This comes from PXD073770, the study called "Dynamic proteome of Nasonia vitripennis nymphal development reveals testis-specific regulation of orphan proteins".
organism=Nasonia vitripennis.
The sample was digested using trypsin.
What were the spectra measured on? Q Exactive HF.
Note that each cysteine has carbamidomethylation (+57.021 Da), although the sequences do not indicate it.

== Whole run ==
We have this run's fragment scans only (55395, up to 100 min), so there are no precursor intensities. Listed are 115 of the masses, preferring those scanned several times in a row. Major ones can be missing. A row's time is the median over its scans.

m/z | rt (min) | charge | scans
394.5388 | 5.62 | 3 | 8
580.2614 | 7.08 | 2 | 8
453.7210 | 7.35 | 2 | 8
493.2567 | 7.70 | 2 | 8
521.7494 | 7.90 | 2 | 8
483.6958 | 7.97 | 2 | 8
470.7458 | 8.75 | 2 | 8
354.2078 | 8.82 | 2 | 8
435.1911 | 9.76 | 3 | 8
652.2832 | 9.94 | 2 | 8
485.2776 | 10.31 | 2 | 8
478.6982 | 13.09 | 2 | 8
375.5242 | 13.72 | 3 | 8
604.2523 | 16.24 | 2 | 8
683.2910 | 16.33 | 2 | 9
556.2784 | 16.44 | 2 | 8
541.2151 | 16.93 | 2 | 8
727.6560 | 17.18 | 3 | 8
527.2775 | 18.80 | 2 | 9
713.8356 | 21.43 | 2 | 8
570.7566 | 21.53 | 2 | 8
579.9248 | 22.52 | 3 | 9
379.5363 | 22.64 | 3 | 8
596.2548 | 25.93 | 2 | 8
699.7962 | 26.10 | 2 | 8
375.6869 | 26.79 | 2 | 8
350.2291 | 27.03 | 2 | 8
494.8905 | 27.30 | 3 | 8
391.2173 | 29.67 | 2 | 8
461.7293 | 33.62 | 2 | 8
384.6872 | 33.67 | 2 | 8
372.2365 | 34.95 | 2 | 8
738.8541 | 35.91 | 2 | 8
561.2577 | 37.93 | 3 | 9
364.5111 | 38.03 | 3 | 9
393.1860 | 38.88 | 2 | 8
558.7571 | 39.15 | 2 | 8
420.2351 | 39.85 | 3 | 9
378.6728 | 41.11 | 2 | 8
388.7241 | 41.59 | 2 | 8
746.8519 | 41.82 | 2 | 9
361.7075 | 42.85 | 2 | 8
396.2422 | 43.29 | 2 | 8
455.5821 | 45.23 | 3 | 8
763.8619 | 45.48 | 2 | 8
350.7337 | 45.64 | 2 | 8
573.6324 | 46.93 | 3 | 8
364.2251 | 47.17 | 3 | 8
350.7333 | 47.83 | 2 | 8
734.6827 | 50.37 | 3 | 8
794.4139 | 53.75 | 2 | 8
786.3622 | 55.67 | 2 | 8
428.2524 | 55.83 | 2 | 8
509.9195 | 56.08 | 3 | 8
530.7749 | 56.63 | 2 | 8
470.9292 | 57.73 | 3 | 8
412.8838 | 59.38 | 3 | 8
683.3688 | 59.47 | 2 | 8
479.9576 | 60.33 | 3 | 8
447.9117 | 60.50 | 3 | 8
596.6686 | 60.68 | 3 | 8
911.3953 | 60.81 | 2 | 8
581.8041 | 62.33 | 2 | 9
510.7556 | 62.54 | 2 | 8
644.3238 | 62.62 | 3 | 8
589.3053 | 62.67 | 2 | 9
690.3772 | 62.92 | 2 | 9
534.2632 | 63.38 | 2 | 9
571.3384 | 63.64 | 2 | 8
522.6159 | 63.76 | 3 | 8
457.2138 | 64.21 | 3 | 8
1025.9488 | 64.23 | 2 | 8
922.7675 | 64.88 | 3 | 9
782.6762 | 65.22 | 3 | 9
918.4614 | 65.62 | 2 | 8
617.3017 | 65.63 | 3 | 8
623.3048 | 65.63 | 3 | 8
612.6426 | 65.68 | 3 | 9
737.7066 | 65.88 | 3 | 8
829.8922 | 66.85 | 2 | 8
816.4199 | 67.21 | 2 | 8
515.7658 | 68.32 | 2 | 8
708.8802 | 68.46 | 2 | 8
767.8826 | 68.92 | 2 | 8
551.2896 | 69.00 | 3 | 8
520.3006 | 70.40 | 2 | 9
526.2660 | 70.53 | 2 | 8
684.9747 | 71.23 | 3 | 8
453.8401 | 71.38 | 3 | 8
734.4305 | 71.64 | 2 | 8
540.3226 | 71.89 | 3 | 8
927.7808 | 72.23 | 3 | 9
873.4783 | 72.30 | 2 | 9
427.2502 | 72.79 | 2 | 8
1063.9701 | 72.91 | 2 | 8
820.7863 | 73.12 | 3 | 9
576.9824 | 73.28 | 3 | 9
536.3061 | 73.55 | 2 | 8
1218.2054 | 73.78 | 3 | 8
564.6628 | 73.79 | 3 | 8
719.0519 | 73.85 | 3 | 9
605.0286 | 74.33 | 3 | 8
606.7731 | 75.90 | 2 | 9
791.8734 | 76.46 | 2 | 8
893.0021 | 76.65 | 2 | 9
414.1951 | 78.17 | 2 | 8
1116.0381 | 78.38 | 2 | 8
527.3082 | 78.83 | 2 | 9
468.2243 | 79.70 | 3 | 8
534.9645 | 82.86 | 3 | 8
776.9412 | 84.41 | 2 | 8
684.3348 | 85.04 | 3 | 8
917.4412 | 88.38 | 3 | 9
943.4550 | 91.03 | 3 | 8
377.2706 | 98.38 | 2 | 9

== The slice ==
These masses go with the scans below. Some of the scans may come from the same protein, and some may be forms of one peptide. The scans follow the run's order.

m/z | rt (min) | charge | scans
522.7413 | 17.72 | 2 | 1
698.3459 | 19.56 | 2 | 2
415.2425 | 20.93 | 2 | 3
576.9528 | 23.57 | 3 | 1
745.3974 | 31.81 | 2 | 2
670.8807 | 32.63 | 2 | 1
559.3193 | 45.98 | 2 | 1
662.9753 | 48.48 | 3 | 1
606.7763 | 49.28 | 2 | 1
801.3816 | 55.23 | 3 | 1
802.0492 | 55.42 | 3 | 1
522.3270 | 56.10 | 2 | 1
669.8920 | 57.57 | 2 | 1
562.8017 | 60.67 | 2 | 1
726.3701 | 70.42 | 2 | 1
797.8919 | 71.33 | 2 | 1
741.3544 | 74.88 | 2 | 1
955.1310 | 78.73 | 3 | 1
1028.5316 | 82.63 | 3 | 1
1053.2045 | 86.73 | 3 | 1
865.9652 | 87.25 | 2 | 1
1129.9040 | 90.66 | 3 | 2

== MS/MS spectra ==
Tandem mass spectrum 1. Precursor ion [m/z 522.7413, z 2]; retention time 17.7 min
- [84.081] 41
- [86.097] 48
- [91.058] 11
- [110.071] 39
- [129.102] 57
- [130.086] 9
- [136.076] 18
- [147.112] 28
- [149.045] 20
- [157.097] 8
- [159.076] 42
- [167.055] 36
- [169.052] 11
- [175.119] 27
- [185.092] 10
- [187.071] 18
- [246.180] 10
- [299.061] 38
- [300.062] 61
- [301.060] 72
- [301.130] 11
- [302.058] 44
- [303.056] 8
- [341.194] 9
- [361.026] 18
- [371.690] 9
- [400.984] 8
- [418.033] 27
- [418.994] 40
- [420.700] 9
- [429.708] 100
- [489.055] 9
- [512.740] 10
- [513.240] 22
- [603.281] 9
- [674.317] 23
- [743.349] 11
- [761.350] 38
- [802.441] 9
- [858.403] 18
Suggested sequence: DAPSAFDGHK - confident
Protein: Asparagine synthetase [glutamine-hydrolyzing] (100113652, A0A7M7J4Y6)
Identified fragments:
- imm(K-NH3), 84.081
- imm(H), 110.071
- y1-H2O, 129.102
- y1-NH3, 130.086
- y1, 147.112
- a2, 159.076
- b2, 187.071
- y3, 341.194
- y8-H2O(2+), 420.700
- y8(2+), 429.708
- y5, 603.281
- y6, 674.317
- y7-H2O, 743.349
- y7, 761.350
- y8, 858.403

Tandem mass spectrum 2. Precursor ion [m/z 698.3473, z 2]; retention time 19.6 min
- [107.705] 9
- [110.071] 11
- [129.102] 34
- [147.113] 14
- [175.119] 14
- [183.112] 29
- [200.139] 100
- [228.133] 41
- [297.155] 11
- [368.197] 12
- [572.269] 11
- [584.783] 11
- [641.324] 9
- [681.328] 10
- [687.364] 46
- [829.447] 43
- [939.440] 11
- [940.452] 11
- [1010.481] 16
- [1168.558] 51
Suggested sequence: NLSAADHPTVQDK - confident
Protein: Methylosome protein 50 (A0A7M7G125)
Identified fragments:
- imm(H), 110.071
- y1-H2O, 129.102
- y1, 147.113
- a2, 200.139
- b2, 228.133
- b3-H2O, 297.155
- b4-H2O, 368.197
- b6, 572.269
- y11(2+), 584.783
- y12(2+), 641.324
- y6, 687.364
- y8, 939.440
- y9, 1010.481
- y11, 1168.558

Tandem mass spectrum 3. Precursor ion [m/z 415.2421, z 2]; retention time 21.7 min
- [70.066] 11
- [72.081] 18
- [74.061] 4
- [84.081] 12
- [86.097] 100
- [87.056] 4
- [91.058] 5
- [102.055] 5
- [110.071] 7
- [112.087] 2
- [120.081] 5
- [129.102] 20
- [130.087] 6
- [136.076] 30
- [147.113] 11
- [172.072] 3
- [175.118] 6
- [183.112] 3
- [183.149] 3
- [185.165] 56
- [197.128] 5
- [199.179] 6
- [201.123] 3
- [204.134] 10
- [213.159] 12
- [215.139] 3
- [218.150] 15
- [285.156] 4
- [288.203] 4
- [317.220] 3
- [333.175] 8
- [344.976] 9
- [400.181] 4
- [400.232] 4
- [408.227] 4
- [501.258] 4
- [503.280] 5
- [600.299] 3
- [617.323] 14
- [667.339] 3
Suggested sequence: IVNGIDAK - confident
Protein: chymotrypsin (100677915, A0A7M7GDG8)
Identified fragments:
- imm(V), 72.081
- imm(K-NH3), 84.081
- imm(L/I), 86.097
- imm(N), 87.056
- y1-H2O, 129.102
- y1-NH3, 130.087
- y1, 147.113
- internal NG, 172.072
- a2, 185.165
- y2-NH3, 201.123
- b2, 213.159
- y2, 218.150
- internal NGI, 285.156
- y3, 333.175
- internal NGID, 400.181
- y5, 503.280
- y6-NH3, 600.299
- y6, 617.323

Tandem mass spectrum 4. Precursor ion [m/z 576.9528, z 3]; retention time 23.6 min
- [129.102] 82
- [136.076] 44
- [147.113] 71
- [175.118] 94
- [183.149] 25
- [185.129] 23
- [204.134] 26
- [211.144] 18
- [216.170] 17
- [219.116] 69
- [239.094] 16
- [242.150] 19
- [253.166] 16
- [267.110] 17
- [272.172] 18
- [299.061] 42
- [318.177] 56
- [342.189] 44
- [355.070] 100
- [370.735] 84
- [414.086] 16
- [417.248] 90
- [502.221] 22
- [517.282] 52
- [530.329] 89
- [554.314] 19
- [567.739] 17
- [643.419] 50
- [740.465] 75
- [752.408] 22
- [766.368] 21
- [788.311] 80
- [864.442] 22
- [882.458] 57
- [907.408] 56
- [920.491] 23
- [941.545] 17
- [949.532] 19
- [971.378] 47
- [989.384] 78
Suggested sequence: RGQCNGDSGGPLIVNGK - confident
Protein: chymotrypsin (100677915, A0A7M7GDG8)
Identified fragments:
- y1-H2O, 129.102
- y1, 147.113
- internal PL-CO, 183.149
- y2, 204.134
- internal PL, 211.144
- y3, 318.177
- b3, 342.189
- y7(2+), 370.735
- y4, 417.248
- b4, 502.221
- y5, 530.329
- y6, 643.419
- y7, 740.465
- b7, 788.311
- y10, 941.545
- b10-H2O, 971.378
- b10, 989.384

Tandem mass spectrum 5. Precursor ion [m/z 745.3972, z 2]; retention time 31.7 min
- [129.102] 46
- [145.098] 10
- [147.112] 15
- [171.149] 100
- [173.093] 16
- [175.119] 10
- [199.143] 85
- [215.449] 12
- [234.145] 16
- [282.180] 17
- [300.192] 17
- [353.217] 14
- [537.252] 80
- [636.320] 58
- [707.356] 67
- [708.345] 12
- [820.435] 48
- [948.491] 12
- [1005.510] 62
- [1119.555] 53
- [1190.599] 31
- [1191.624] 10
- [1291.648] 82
Suggested sequence: VVTANGQLAVSSESK - confident
Protein: Asparagine synthetase [glutamine-hydrolyzing] (100113652, A0A7M7J4Y6)
Identified fragments:
- y1-H2O, 129.102
- internal TA-CO, 145.098
- y1, 147.112
- a2, 171.149
- internal TA, 173.093
- b2, 199.143
- y2, 234.145
- b3-H2O, 282.180
- b3, 300.192
- b4-H2O, 353.217
- y5, 537.252
- y6, 636.320
- y7, 707.356
- y8, 820.435
- y9, 948.491
- y10, 1005.510
- y11, 1119.555
- y12, 1190.599
- y13, 1291.648

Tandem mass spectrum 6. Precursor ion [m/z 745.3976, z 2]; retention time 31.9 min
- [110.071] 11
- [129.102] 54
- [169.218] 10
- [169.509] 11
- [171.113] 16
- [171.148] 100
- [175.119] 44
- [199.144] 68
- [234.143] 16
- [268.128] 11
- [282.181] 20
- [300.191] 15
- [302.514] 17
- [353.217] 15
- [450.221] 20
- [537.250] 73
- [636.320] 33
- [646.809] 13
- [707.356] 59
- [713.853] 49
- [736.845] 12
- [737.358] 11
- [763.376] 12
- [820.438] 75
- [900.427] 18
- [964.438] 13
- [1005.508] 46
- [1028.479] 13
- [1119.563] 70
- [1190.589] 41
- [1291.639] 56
The same precursor as scan 5 and at about the same time. Recurring here: scan 5's y5, y6, y7, y8, y10, y11, y12 and y13.
Suggested sequence: VVTANGQLAVSSESK - confident
Protein: Asparagine synthetase [glutamine-hydrolyzing] (100113652, A0A7M7J4Y6)
Identified fragments:
- y1-H2O, 129.102
- internal AV, 171.113
- a2, 171.148
- b2, 199.144
- y2, 234.143
- b3-H2O, 282.181
- b3, 300.191
- b4-H2O, 353.217
- y4, 450.221
- y5, 537.250
- y6, 636.320
- y7, 707.356
- y8, 820.438
- y10, 1005.508
- y11, 1119.563
- y12, 1190.589
- y13, 1291.639

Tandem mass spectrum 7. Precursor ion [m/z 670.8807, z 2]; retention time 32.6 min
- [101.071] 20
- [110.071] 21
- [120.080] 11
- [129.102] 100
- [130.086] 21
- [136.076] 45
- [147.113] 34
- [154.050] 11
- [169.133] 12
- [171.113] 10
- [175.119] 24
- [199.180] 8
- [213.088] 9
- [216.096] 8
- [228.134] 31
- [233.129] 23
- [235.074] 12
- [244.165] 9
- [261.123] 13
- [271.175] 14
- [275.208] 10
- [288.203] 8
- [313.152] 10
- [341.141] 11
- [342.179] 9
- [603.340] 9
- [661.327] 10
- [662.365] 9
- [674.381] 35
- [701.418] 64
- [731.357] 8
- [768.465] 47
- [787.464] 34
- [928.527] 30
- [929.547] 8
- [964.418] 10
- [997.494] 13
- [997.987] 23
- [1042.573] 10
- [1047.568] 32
Suggested sequence: LGGANGGIPDTLKK - probable
Protein: chymotrypsin (100677915, A0A7M7GDG8)
Identified fragments:
- y1-H2O, 129.102
- y1-NH3, 130.086
- y1, 147.113
- b2, 171.113
- b3, 228.134
- y2, 275.208
- internal NGGI, 342.179
- prec-NH3(2+), 662.365
- y6, 701.418

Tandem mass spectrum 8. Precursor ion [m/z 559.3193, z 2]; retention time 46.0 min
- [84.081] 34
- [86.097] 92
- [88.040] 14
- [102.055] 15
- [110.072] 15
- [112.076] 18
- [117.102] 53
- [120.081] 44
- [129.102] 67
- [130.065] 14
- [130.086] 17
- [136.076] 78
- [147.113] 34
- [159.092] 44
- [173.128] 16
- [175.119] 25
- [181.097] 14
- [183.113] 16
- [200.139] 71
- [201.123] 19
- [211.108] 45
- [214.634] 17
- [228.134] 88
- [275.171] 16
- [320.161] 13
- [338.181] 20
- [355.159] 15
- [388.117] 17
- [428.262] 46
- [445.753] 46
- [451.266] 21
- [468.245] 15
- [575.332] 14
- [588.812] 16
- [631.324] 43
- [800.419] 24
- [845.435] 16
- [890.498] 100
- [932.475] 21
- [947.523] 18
Suggested sequence: VQPGEALYIK - possible
Protein: Glucose-6-phosphate 1-dehydrogenase (A0A7M7GDQ2), if the peptide is right
Identified fragments:
- imm(K-NH3), 84.081
- imm(L/I), 86.097
- imm(E), 102.055
- y1-H2O, 129.102
- y1-NH3, 130.086
- imm(Y), 136.076
- y1, 147.113
- a2, 200.139
- b2-NH3, 211.108
- b2, 228.134
- internal PGEA, 355.159
- y8(2+), 445.753
- internal PGEAL, 468.245
- y8, 890.498

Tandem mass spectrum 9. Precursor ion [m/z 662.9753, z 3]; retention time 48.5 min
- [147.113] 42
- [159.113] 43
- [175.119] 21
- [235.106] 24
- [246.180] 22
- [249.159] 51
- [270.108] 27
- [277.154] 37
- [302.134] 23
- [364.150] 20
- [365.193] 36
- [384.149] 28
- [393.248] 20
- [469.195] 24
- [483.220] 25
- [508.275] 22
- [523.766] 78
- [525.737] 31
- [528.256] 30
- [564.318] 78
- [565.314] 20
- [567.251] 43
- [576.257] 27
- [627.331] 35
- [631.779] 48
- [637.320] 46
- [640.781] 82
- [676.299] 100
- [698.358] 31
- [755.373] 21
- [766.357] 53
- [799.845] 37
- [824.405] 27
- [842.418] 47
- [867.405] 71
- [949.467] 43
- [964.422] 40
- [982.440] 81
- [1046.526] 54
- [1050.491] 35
Suggested sequence: LNHYVAGSYDTEEDFVK - confident
Protein: Glucose-6-phosphate 1-dehydrogenase (A0A7M7GDQ2)
Identified fragments:
- y1, 147.113
- y2, 246.180
- b3, 365.193
- y3, 393.248
- y4, 508.275
- b4, 528.256
- b5, 627.331
- y5, 637.320
- b6, 698.358
- b7, 755.373
- y6, 766.357
- b8-H2O, 824.405
- b8, 842.418
- y7, 867.405
- y8-H2O, 964.422
- y8, 982.440

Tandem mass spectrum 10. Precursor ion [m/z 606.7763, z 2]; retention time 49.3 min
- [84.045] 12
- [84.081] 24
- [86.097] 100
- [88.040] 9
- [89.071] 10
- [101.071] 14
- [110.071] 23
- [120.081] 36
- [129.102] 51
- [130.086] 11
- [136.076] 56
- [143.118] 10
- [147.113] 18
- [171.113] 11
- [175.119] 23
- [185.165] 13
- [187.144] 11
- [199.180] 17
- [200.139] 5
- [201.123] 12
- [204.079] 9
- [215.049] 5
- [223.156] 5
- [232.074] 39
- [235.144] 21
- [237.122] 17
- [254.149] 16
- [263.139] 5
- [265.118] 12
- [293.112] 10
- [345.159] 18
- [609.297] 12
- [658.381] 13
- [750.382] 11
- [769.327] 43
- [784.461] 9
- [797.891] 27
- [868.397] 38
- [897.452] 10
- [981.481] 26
Suggested sequence: ACLVCADTFR - confident
Protein: Signal recognition particle 54 kDa protein (A0A7M7QI41)
Identified fragments:
- imm(L/I), 86.097
- imm(D), 88.040
- imm(F), 120.081
- y1, 175.119
- a2, 204.079
- b2, 232.074
- b3, 345.159
- y5, 609.297
- y6, 769.327
- y7, 868.397
- y8, 981.481

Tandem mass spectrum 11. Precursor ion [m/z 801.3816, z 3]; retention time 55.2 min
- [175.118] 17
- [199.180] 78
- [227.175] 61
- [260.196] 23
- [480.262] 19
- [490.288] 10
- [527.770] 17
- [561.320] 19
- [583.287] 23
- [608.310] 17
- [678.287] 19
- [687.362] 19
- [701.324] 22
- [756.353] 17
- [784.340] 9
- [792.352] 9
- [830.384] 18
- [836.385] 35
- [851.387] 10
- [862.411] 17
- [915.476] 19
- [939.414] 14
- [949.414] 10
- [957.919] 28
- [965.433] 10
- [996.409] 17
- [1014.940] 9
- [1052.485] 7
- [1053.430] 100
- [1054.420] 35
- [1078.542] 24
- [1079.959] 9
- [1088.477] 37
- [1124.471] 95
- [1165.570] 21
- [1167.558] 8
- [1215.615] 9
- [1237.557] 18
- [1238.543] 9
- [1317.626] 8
Suggested sequence: LLFNPNHSNQLAGCCDATELK - confident
Protein: Methylosome protein 50 (A0A7M7G125)
Identified fragments:
- a2, 199.180
- b2, 227.175
- y2, 260.196
- y4, 490.288
- y5, 561.320
- b10(2+), 583.287
- y7, 836.385
- y17-NH3(2+), 949.414
- y17(2+), 957.919
- y8, 996.409
- y18(2+), 1014.940
- y9, 1053.430
- y19-NH3(2+), 1079.959
- y19(2+), 1088.477
- y10, 1124.471
- b10, 1165.570
- y11, 1237.557

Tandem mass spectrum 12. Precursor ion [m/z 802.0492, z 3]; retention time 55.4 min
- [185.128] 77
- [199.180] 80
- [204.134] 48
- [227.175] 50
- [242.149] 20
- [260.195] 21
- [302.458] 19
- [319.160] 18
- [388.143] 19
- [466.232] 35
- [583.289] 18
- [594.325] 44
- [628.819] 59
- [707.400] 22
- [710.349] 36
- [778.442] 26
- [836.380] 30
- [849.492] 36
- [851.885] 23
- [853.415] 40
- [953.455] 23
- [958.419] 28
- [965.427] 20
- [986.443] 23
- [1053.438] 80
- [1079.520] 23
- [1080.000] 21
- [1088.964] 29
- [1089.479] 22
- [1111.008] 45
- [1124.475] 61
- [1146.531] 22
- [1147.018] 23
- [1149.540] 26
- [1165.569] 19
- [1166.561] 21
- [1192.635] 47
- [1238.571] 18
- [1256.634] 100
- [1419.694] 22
Suggested sequence: LLFNPNHSNQLAGCCDATELK via the M+2 peak - probable
Protein: Methylosome protein 50 (A0A7M7G125)
Identified fragments:
- a2, 199.180
- b2, 227.175
- internal LAG, 242.149
- y2, 260.195
- b10(2+), 583.289
- y7, 836.380
- y9, 1053.438
- y10, 1124.475
- b10, 1165.569

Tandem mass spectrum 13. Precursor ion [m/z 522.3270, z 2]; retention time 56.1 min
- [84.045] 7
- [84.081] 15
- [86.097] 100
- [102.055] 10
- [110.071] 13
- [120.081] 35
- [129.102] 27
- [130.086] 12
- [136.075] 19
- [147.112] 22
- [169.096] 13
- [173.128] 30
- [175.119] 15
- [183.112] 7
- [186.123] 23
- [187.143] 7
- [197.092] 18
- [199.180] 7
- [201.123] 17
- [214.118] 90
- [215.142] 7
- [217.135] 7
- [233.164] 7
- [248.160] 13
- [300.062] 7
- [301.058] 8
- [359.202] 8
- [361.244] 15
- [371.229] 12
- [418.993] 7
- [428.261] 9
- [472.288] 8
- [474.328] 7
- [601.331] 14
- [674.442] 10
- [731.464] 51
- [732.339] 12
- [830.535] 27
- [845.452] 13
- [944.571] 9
Suggested sequence: VNVGSIIITK - confident
Protein: Signal recognition particle 54 kDa protein (A0A7M7QI41)
Identified fragments:
- imm(K-NH3), 84.081
- imm(L/I), 86.097
- y1-H2O, 129.102
- y1-NH3, 130.086
- y1, 147.112
- a2, 186.123
- b2-NH3, 197.092
- b2, 214.118
- y2, 248.160
- y3, 361.244
- internal GSII, 371.229
- y4, 474.328
- y6, 674.442
- y7, 731.464
- y8, 830.535
- y9, 944.571
Probably co-isolated: VTLMEIPSR/2 at m/z 523.29, with y1 175.119, b2 201.123, y3 359.202, y4 472.288, y5 601.331, y7 845.452

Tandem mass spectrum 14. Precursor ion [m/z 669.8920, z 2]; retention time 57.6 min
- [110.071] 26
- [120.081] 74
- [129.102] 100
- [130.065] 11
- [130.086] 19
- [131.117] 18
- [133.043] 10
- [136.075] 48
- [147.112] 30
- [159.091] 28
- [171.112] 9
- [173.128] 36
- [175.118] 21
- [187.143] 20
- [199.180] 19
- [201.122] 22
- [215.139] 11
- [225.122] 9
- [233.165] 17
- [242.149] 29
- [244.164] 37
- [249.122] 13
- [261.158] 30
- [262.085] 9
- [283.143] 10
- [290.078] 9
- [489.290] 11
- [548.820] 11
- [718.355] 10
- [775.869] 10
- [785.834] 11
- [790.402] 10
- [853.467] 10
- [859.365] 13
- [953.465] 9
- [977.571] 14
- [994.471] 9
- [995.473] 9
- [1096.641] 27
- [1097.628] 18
Suggested sequence: IFTPLLHQIEK - likely
Protein: Glucose-6-phosphate 1-dehydrogenase (A0A7M7GDQ2), if the peptide is right
Identified fragments:
- imm(H), 110.071
- imm(F), 120.081
- y1-H2O, 129.102
- y1-NH3, 130.086
- y1, 147.112
- a2, 233.165
- b2, 261.158
- y8(2+), 489.290
- y8, 977.571

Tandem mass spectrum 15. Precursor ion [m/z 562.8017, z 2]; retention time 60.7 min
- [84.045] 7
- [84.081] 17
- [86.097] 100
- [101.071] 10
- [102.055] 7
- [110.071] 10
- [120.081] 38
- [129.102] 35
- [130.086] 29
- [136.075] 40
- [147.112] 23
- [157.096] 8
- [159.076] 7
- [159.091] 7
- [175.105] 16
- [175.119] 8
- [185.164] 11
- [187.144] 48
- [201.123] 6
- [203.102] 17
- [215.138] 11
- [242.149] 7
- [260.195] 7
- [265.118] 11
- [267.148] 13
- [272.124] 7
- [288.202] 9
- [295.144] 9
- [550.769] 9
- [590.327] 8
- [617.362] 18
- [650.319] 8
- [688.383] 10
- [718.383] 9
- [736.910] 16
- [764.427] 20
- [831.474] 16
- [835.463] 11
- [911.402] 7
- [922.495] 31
Suggested sequence: TTSAFSLELR - confident
Protein: Asparagine synthetase [glutamine-hydrolyzing] (100113652, A0A7M7J4Y6)
Identified fragments:
- imm(E-H2O), 84.045
- imm(L/I), 86.097
- imm(E), 102.055
- imm(F), 120.081
- internal SA, 159.076
- a2, 175.105
- y1, 175.119
- internal SL, 201.123
- b2, 203.102
- b3-H2O, 272.124
- y2, 288.202
- y5, 617.362
- y6, 764.427
- y7, 835.463
- y8, 922.495

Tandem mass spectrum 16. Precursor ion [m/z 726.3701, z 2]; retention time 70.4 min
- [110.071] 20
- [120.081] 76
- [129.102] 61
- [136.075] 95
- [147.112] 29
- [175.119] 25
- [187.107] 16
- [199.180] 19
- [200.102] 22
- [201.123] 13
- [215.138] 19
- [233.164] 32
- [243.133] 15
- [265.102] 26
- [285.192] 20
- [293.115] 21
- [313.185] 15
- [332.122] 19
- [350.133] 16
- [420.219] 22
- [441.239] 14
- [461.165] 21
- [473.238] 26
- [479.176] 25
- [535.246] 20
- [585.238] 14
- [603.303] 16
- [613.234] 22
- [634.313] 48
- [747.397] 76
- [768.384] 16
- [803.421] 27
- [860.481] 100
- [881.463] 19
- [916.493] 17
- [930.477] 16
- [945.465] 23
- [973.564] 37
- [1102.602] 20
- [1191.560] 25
Suggested sequence: EGYEIIIVDTSGR - confident
Protein: Signal recognition particle 54 kDa protein (A0A7M7QI41)
Identified fragments:
- imm(Y), 136.075
- y1, 175.119
- internal EI-CO, 215.138
- internal EI, 243.133
- b3-H2O, 332.122
- b3, 350.133
- y4, 420.219
- b4-H2O, 461.165
- b4, 479.176
- y5, 535.246
- y6, 634.313
- y7, 747.397
- y8, 860.481
- y9, 973.564
- y10, 1102.602

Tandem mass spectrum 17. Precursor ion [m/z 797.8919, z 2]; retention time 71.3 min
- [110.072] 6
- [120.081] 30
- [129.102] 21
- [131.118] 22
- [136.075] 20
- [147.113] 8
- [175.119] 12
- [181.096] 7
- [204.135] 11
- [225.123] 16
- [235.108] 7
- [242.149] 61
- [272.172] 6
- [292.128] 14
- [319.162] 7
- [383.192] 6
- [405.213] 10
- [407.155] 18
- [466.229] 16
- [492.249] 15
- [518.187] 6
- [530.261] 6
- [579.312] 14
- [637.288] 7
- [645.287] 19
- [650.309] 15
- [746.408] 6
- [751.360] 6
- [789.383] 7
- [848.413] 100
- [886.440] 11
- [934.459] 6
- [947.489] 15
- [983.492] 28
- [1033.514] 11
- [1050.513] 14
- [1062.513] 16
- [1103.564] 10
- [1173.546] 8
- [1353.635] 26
Suggested sequence: IQYQDVPGDIFDGK - confident
Protein: Glucose-6-phosphate 1-dehydrogenase (A0A7M7GDQ2)
Identified fragments:
- imm(F), 120.081
- y1-H2O, 129.102
- imm(Y), 136.075
- y1, 147.113
- y2, 204.135
- b2-NH3, 225.123
- b2, 242.149
- internal QY, 292.128
- y3, 319.162
- internal PGDI, 383.192
- b3, 405.213
- internal YQD, 407.155
- y4, 466.229
- internal PGDIF, 530.261
- y5, 579.312
- internal PGDIFD, 645.287
- y7, 751.360
- prec-NH3(2+), 789.383
- y8, 848.413
- y9, 947.489
- y10, 1062.513
- y11-NH3, 1173.546
- y12, 1353.635

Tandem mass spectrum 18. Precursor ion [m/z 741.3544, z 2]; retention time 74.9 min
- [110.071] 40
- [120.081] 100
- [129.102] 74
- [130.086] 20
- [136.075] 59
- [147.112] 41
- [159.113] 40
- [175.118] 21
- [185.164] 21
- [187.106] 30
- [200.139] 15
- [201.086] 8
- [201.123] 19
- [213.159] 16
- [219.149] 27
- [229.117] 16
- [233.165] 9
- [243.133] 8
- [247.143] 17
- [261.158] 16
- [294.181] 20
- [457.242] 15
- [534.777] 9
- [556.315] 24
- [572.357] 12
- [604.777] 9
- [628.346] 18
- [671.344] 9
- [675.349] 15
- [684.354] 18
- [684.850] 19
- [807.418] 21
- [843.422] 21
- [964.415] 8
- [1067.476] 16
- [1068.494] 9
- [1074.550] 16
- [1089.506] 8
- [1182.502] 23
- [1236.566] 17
Suggested sequence: SVIDFDDMAGGLNK - probable
Protein: Signal recognition particle 54 kDa protein (A0A7M7QI41)
Identified fragments:
- imm(F), 120.081
- y1-H2O, 129.102
- y1-NH3, 130.086
- y1, 147.112
- a2, 159.113
- b2, 187.106
- y10, 1067.476
- y11, 1182.502

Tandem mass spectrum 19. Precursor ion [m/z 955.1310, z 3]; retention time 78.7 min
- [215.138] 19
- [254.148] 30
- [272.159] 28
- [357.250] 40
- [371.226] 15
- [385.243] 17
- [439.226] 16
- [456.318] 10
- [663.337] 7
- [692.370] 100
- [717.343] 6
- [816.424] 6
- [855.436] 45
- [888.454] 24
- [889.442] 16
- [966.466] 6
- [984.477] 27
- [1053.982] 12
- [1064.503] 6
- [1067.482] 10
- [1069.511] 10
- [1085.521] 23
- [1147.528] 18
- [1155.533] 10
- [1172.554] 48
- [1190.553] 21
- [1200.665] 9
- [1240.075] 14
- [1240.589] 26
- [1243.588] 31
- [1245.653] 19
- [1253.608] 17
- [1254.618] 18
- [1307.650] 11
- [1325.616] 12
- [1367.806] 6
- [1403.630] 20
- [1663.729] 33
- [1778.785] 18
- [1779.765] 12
Suggested sequence: LTGIVSWSIKDPYCASTEYPGVYTR - probable
Protein: chymotrypsin (100677915, A0A7M7GDG8)
Identified fragments:
- b2, 215.138
- b3-H2O, 254.148
- b3, 272.159
- a4, 357.250
- internal TGIV, 371.226
- b4, 385.243
- y3, 439.226
- y6, 692.370
- y7, 855.436
- y8-H2O, 966.466
- y8, 984.477
- y18(2+), 1053.982
- y9, 1085.521
- y10-NH3, 1155.533
- y10, 1172.554
- y20(2+), 1190.553
- b11, 1200.665
- y21(2+), 1240.075
- y11, 1243.588
- y12, 1403.630
- y14, 1663.729
- y15, 1778.785

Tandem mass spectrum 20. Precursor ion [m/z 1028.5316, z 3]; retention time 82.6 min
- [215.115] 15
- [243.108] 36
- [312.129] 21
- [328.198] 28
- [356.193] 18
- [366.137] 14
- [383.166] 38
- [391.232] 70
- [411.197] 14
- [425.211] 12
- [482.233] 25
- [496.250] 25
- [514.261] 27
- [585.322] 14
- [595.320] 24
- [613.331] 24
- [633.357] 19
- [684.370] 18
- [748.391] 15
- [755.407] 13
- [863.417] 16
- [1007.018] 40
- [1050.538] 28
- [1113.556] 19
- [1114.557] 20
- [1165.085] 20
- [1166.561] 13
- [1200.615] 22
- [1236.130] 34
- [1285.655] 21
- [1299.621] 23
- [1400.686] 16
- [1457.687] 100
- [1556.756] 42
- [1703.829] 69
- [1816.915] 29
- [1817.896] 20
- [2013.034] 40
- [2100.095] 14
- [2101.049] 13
Suggested sequence: GGGALSAVAATQSPVIFVGTGEHIDDLEPFK - confident
Protein: Signal recognition particle 54 kDa protein (A0A7M7QI41)
Identified fragments:
- a4, 215.115
- b4, 243.108
- a5, 328.198
- b5, 356.193
- y3, 391.232
- b6-H2O, 425.211
- b7-H2O, 496.250
- b7, 514.261
- b8-H2O, 595.320
- b8, 613.331
- y5, 633.357
- b9, 684.370
- y6, 748.391
- b10, 755.407
- y7, 863.417
- y18(2+), 1007.018
- y19(2+), 1050.538
- y9, 1113.556
- y20(2+), 1114.557
- y21(2+), 1165.085
- y22(2+), 1200.615
- y23(2+), 1236.130
- y24(2+), 1285.655
- y11, 1299.621
- y12, 1400.686
- y13, 1457.687
- y14, 1556.756
- y15, 1703.829
- y16, 1816.915
- y18, 2013.034
- y19, 2100.095

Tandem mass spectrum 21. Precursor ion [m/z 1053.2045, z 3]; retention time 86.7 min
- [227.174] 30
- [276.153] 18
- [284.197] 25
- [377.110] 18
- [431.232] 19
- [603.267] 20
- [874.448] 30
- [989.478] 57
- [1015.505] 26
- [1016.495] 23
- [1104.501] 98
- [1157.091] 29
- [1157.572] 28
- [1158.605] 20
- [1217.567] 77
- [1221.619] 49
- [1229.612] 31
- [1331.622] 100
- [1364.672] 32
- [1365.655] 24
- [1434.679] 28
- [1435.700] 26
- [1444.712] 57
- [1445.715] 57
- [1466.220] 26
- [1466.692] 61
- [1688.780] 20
Suggested sequence: LLGM[Oxidation]GDIEGLIDKVNELNLDDNEELLEK - probable
Protein: Signal recognition particle 54 kDa protein (A0A7M7QI41)
Identified fragments:
- b2, 227.174
- y2, 276.153
- b3, 284.197
- internal GM[Oxidation]GD, 377.110
- b4, 431.232
- y7, 874.448
- y8, 989.478
- b10, 1015.505
- y9, 1104.501
- y20(2+), 1157.091
- y10, 1217.567
- y21(2+), 1221.619
- y11, 1331.622
- y12, 1444.712
- y12 13C, 1445.715
- y26(2+), 1466.220

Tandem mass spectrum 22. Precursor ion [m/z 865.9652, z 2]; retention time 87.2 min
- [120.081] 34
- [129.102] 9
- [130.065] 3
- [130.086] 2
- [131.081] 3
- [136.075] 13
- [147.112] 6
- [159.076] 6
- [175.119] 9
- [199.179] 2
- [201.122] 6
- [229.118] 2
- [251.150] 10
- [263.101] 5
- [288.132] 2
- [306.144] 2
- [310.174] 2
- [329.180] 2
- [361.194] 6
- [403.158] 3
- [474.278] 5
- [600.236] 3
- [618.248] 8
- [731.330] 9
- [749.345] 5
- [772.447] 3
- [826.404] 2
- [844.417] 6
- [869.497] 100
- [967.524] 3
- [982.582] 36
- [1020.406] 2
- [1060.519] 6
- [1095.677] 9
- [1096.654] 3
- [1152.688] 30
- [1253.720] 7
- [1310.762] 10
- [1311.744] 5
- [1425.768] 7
Suggested sequence: SAFDGTGLLPANILWR - confident
Protein: Asparagine synthetase [glutamine-hydrolyzing] (100113652, A0A7M7J4Y6)
Identified fragments:
- imm(F), 120.081
- a2, 131.081
- b2, 159.076
- y1, 175.119
- internal FD, 263.101
- b3-H2O, 288.132
- b3, 306.144
- internal GTGL, 329.180
- y2, 361.194
- b4-H2O, 403.158
- y3, 474.278
- b7-H2O, 618.248
- b8-H2O, 731.330
- b8, 749.345
- y6, 772.447
- b9-H2O, 844.417
- y7, 869.497
- y8, 982.582
- y9, 1095.677
- y10, 1152.688
- y11, 1253.720
- y12, 1310.762
- y13, 1425.768

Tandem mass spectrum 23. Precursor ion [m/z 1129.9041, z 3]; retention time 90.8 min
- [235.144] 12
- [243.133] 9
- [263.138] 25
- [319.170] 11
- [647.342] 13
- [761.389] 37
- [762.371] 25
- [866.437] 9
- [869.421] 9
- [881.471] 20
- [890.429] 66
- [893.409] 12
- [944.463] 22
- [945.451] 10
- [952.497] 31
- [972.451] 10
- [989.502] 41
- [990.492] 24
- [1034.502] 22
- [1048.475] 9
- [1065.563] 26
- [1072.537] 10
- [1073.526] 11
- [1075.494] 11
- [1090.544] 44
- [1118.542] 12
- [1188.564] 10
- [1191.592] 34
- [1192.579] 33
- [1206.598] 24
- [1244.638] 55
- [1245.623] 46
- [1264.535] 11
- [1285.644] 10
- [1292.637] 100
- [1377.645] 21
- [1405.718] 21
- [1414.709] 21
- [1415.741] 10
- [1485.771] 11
Suggested sequence: none found

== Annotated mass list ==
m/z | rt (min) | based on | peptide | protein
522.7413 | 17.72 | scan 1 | DAPSAFDGHK | Asparagine synthetase [glutamine-hydrolyzing] (A0A7M7J4Y6)
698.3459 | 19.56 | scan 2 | NLSAADHPTVQDK | Methylosome protein 50 (A0A7M7G125)
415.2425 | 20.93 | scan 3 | IVNGIDAK | chymotrypsin (A0A7M7GDG8)
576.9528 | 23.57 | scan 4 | RGQCNGDSGGPLIVNGK | chymotrypsin (A0A7M7GDG8)
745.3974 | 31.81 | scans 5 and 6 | VVTANGQLAVSSESK | Asparagine synthetase [glutamine-hydrolyzing] (A0A7M7J4Y6)
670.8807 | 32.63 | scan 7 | LGGANGGIPDTLKK | chymotrypsin (A0A7M7GDG8)
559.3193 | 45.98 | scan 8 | VQPGEALYIK (uncertain) | Glucose-6-phosphate 1-dehydrogenase (A0A7M7GDQ2), if the peptide is right
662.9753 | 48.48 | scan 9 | LNHYVAGSYDTEEDFVK | Glucose-6-phosphate 1-dehydrogenase (A0A7M7GDQ2)
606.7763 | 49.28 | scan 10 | ACLVCADTFR | Signal recognition particle 54 kDa protein (A0A7M7QI41)
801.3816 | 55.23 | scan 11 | LLFNPNHSNQLAGCCDATELK | Methylosome protein 50 (A0A7M7G125)
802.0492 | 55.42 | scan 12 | LLFNPNHSNQLAGCCDATELK via the M+2 peak | Methylosome protein 50 (A0A7M7G125)
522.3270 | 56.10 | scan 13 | VNVGSIIITK | Signal recognition particle 54 kDa protein (A0A7M7QI41)
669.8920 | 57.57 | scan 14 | IFTPLLHQIEK (uncertain) | Glucose-6-phosphate 1-dehydrogenase (A0A7M7GDQ2), if the peptide is right
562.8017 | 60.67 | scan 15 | TTSAFSLELR | Asparagine synthetase [glutamine-hydrolyzing] (A0A7M7J4Y6)
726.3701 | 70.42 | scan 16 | EGYEIIIVDTSGR | Signal recognition particle 54 kDa protein (A0A7M7QI41)
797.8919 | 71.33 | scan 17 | IQYQDVPGDIFDGK | Glucose-6-phosphate 1-dehydrogenase (A0A7M7GDQ2)
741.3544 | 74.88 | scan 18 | SVIDFDDMAGGLNK | Signal recognition particle 54 kDa protein (A0A7M7QI41)
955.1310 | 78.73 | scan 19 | LTGIVSWSIKDPYCASTEYPGVYTR | chymotrypsin (A0A7M7GDG8)
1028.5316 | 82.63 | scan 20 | GGGALSAVAATQSPVIFVGTGEHIDDLEPFK | Signal recognition particle 54 kDa protein (A0A7M7QI41)
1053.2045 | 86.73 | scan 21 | LLGM[Oxidation]GDIEGLIDKVNELNLDDNEELLEK | Signal recognition particle 54 kDa protein (A0A7M7QI41)
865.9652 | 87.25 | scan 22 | SAFDGTGLLPANILWR | Asparagine synthetase [glutamine-hydrolyzing] (A0A7M7J4Y6)
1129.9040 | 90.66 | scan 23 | unassigned | -

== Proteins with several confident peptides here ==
- Scans 1, 5, 6, 15 and 22: 4 peptides of Asparagine synthetase [glutamine-hydrolyzing] (100113652, A0A7M7J4Y6). These scans cover residues 149-163, 376-385, 405-414 and 447-462 of its 560 residues.
- Scans 2, 11 and 12: 2 peptides of Methylosome protein 50 (A0A7M7G125). These scans cover residues 19-31 and 269-289 of its 337 residues.
- Scans 3, 4, 7 and 19: 4 peptides of chymotrypsin (100677915, A0A7M7GDG8). These scans cover residues 24-31, 152-165 and 201-242 of its 255 residues.
- Scans 9 and 17: 2 peptides of Glucose-6-phosphate 1-dehydrogenase (A0A7M7GDQ2). These scans cover residues 124-140 and 393-406 of its 536 residues. Scans 8 and 14 may belong here too.
- Scans 10, 13, 16, 18, 20 and 21: 6 peptides of Signal recognition particle 54 kDa protein (A0A7M7QI41). These scans cover residues 58-71, 132-141, 182-194, 240-249, 256-286 and 294-321 of its 506 residues.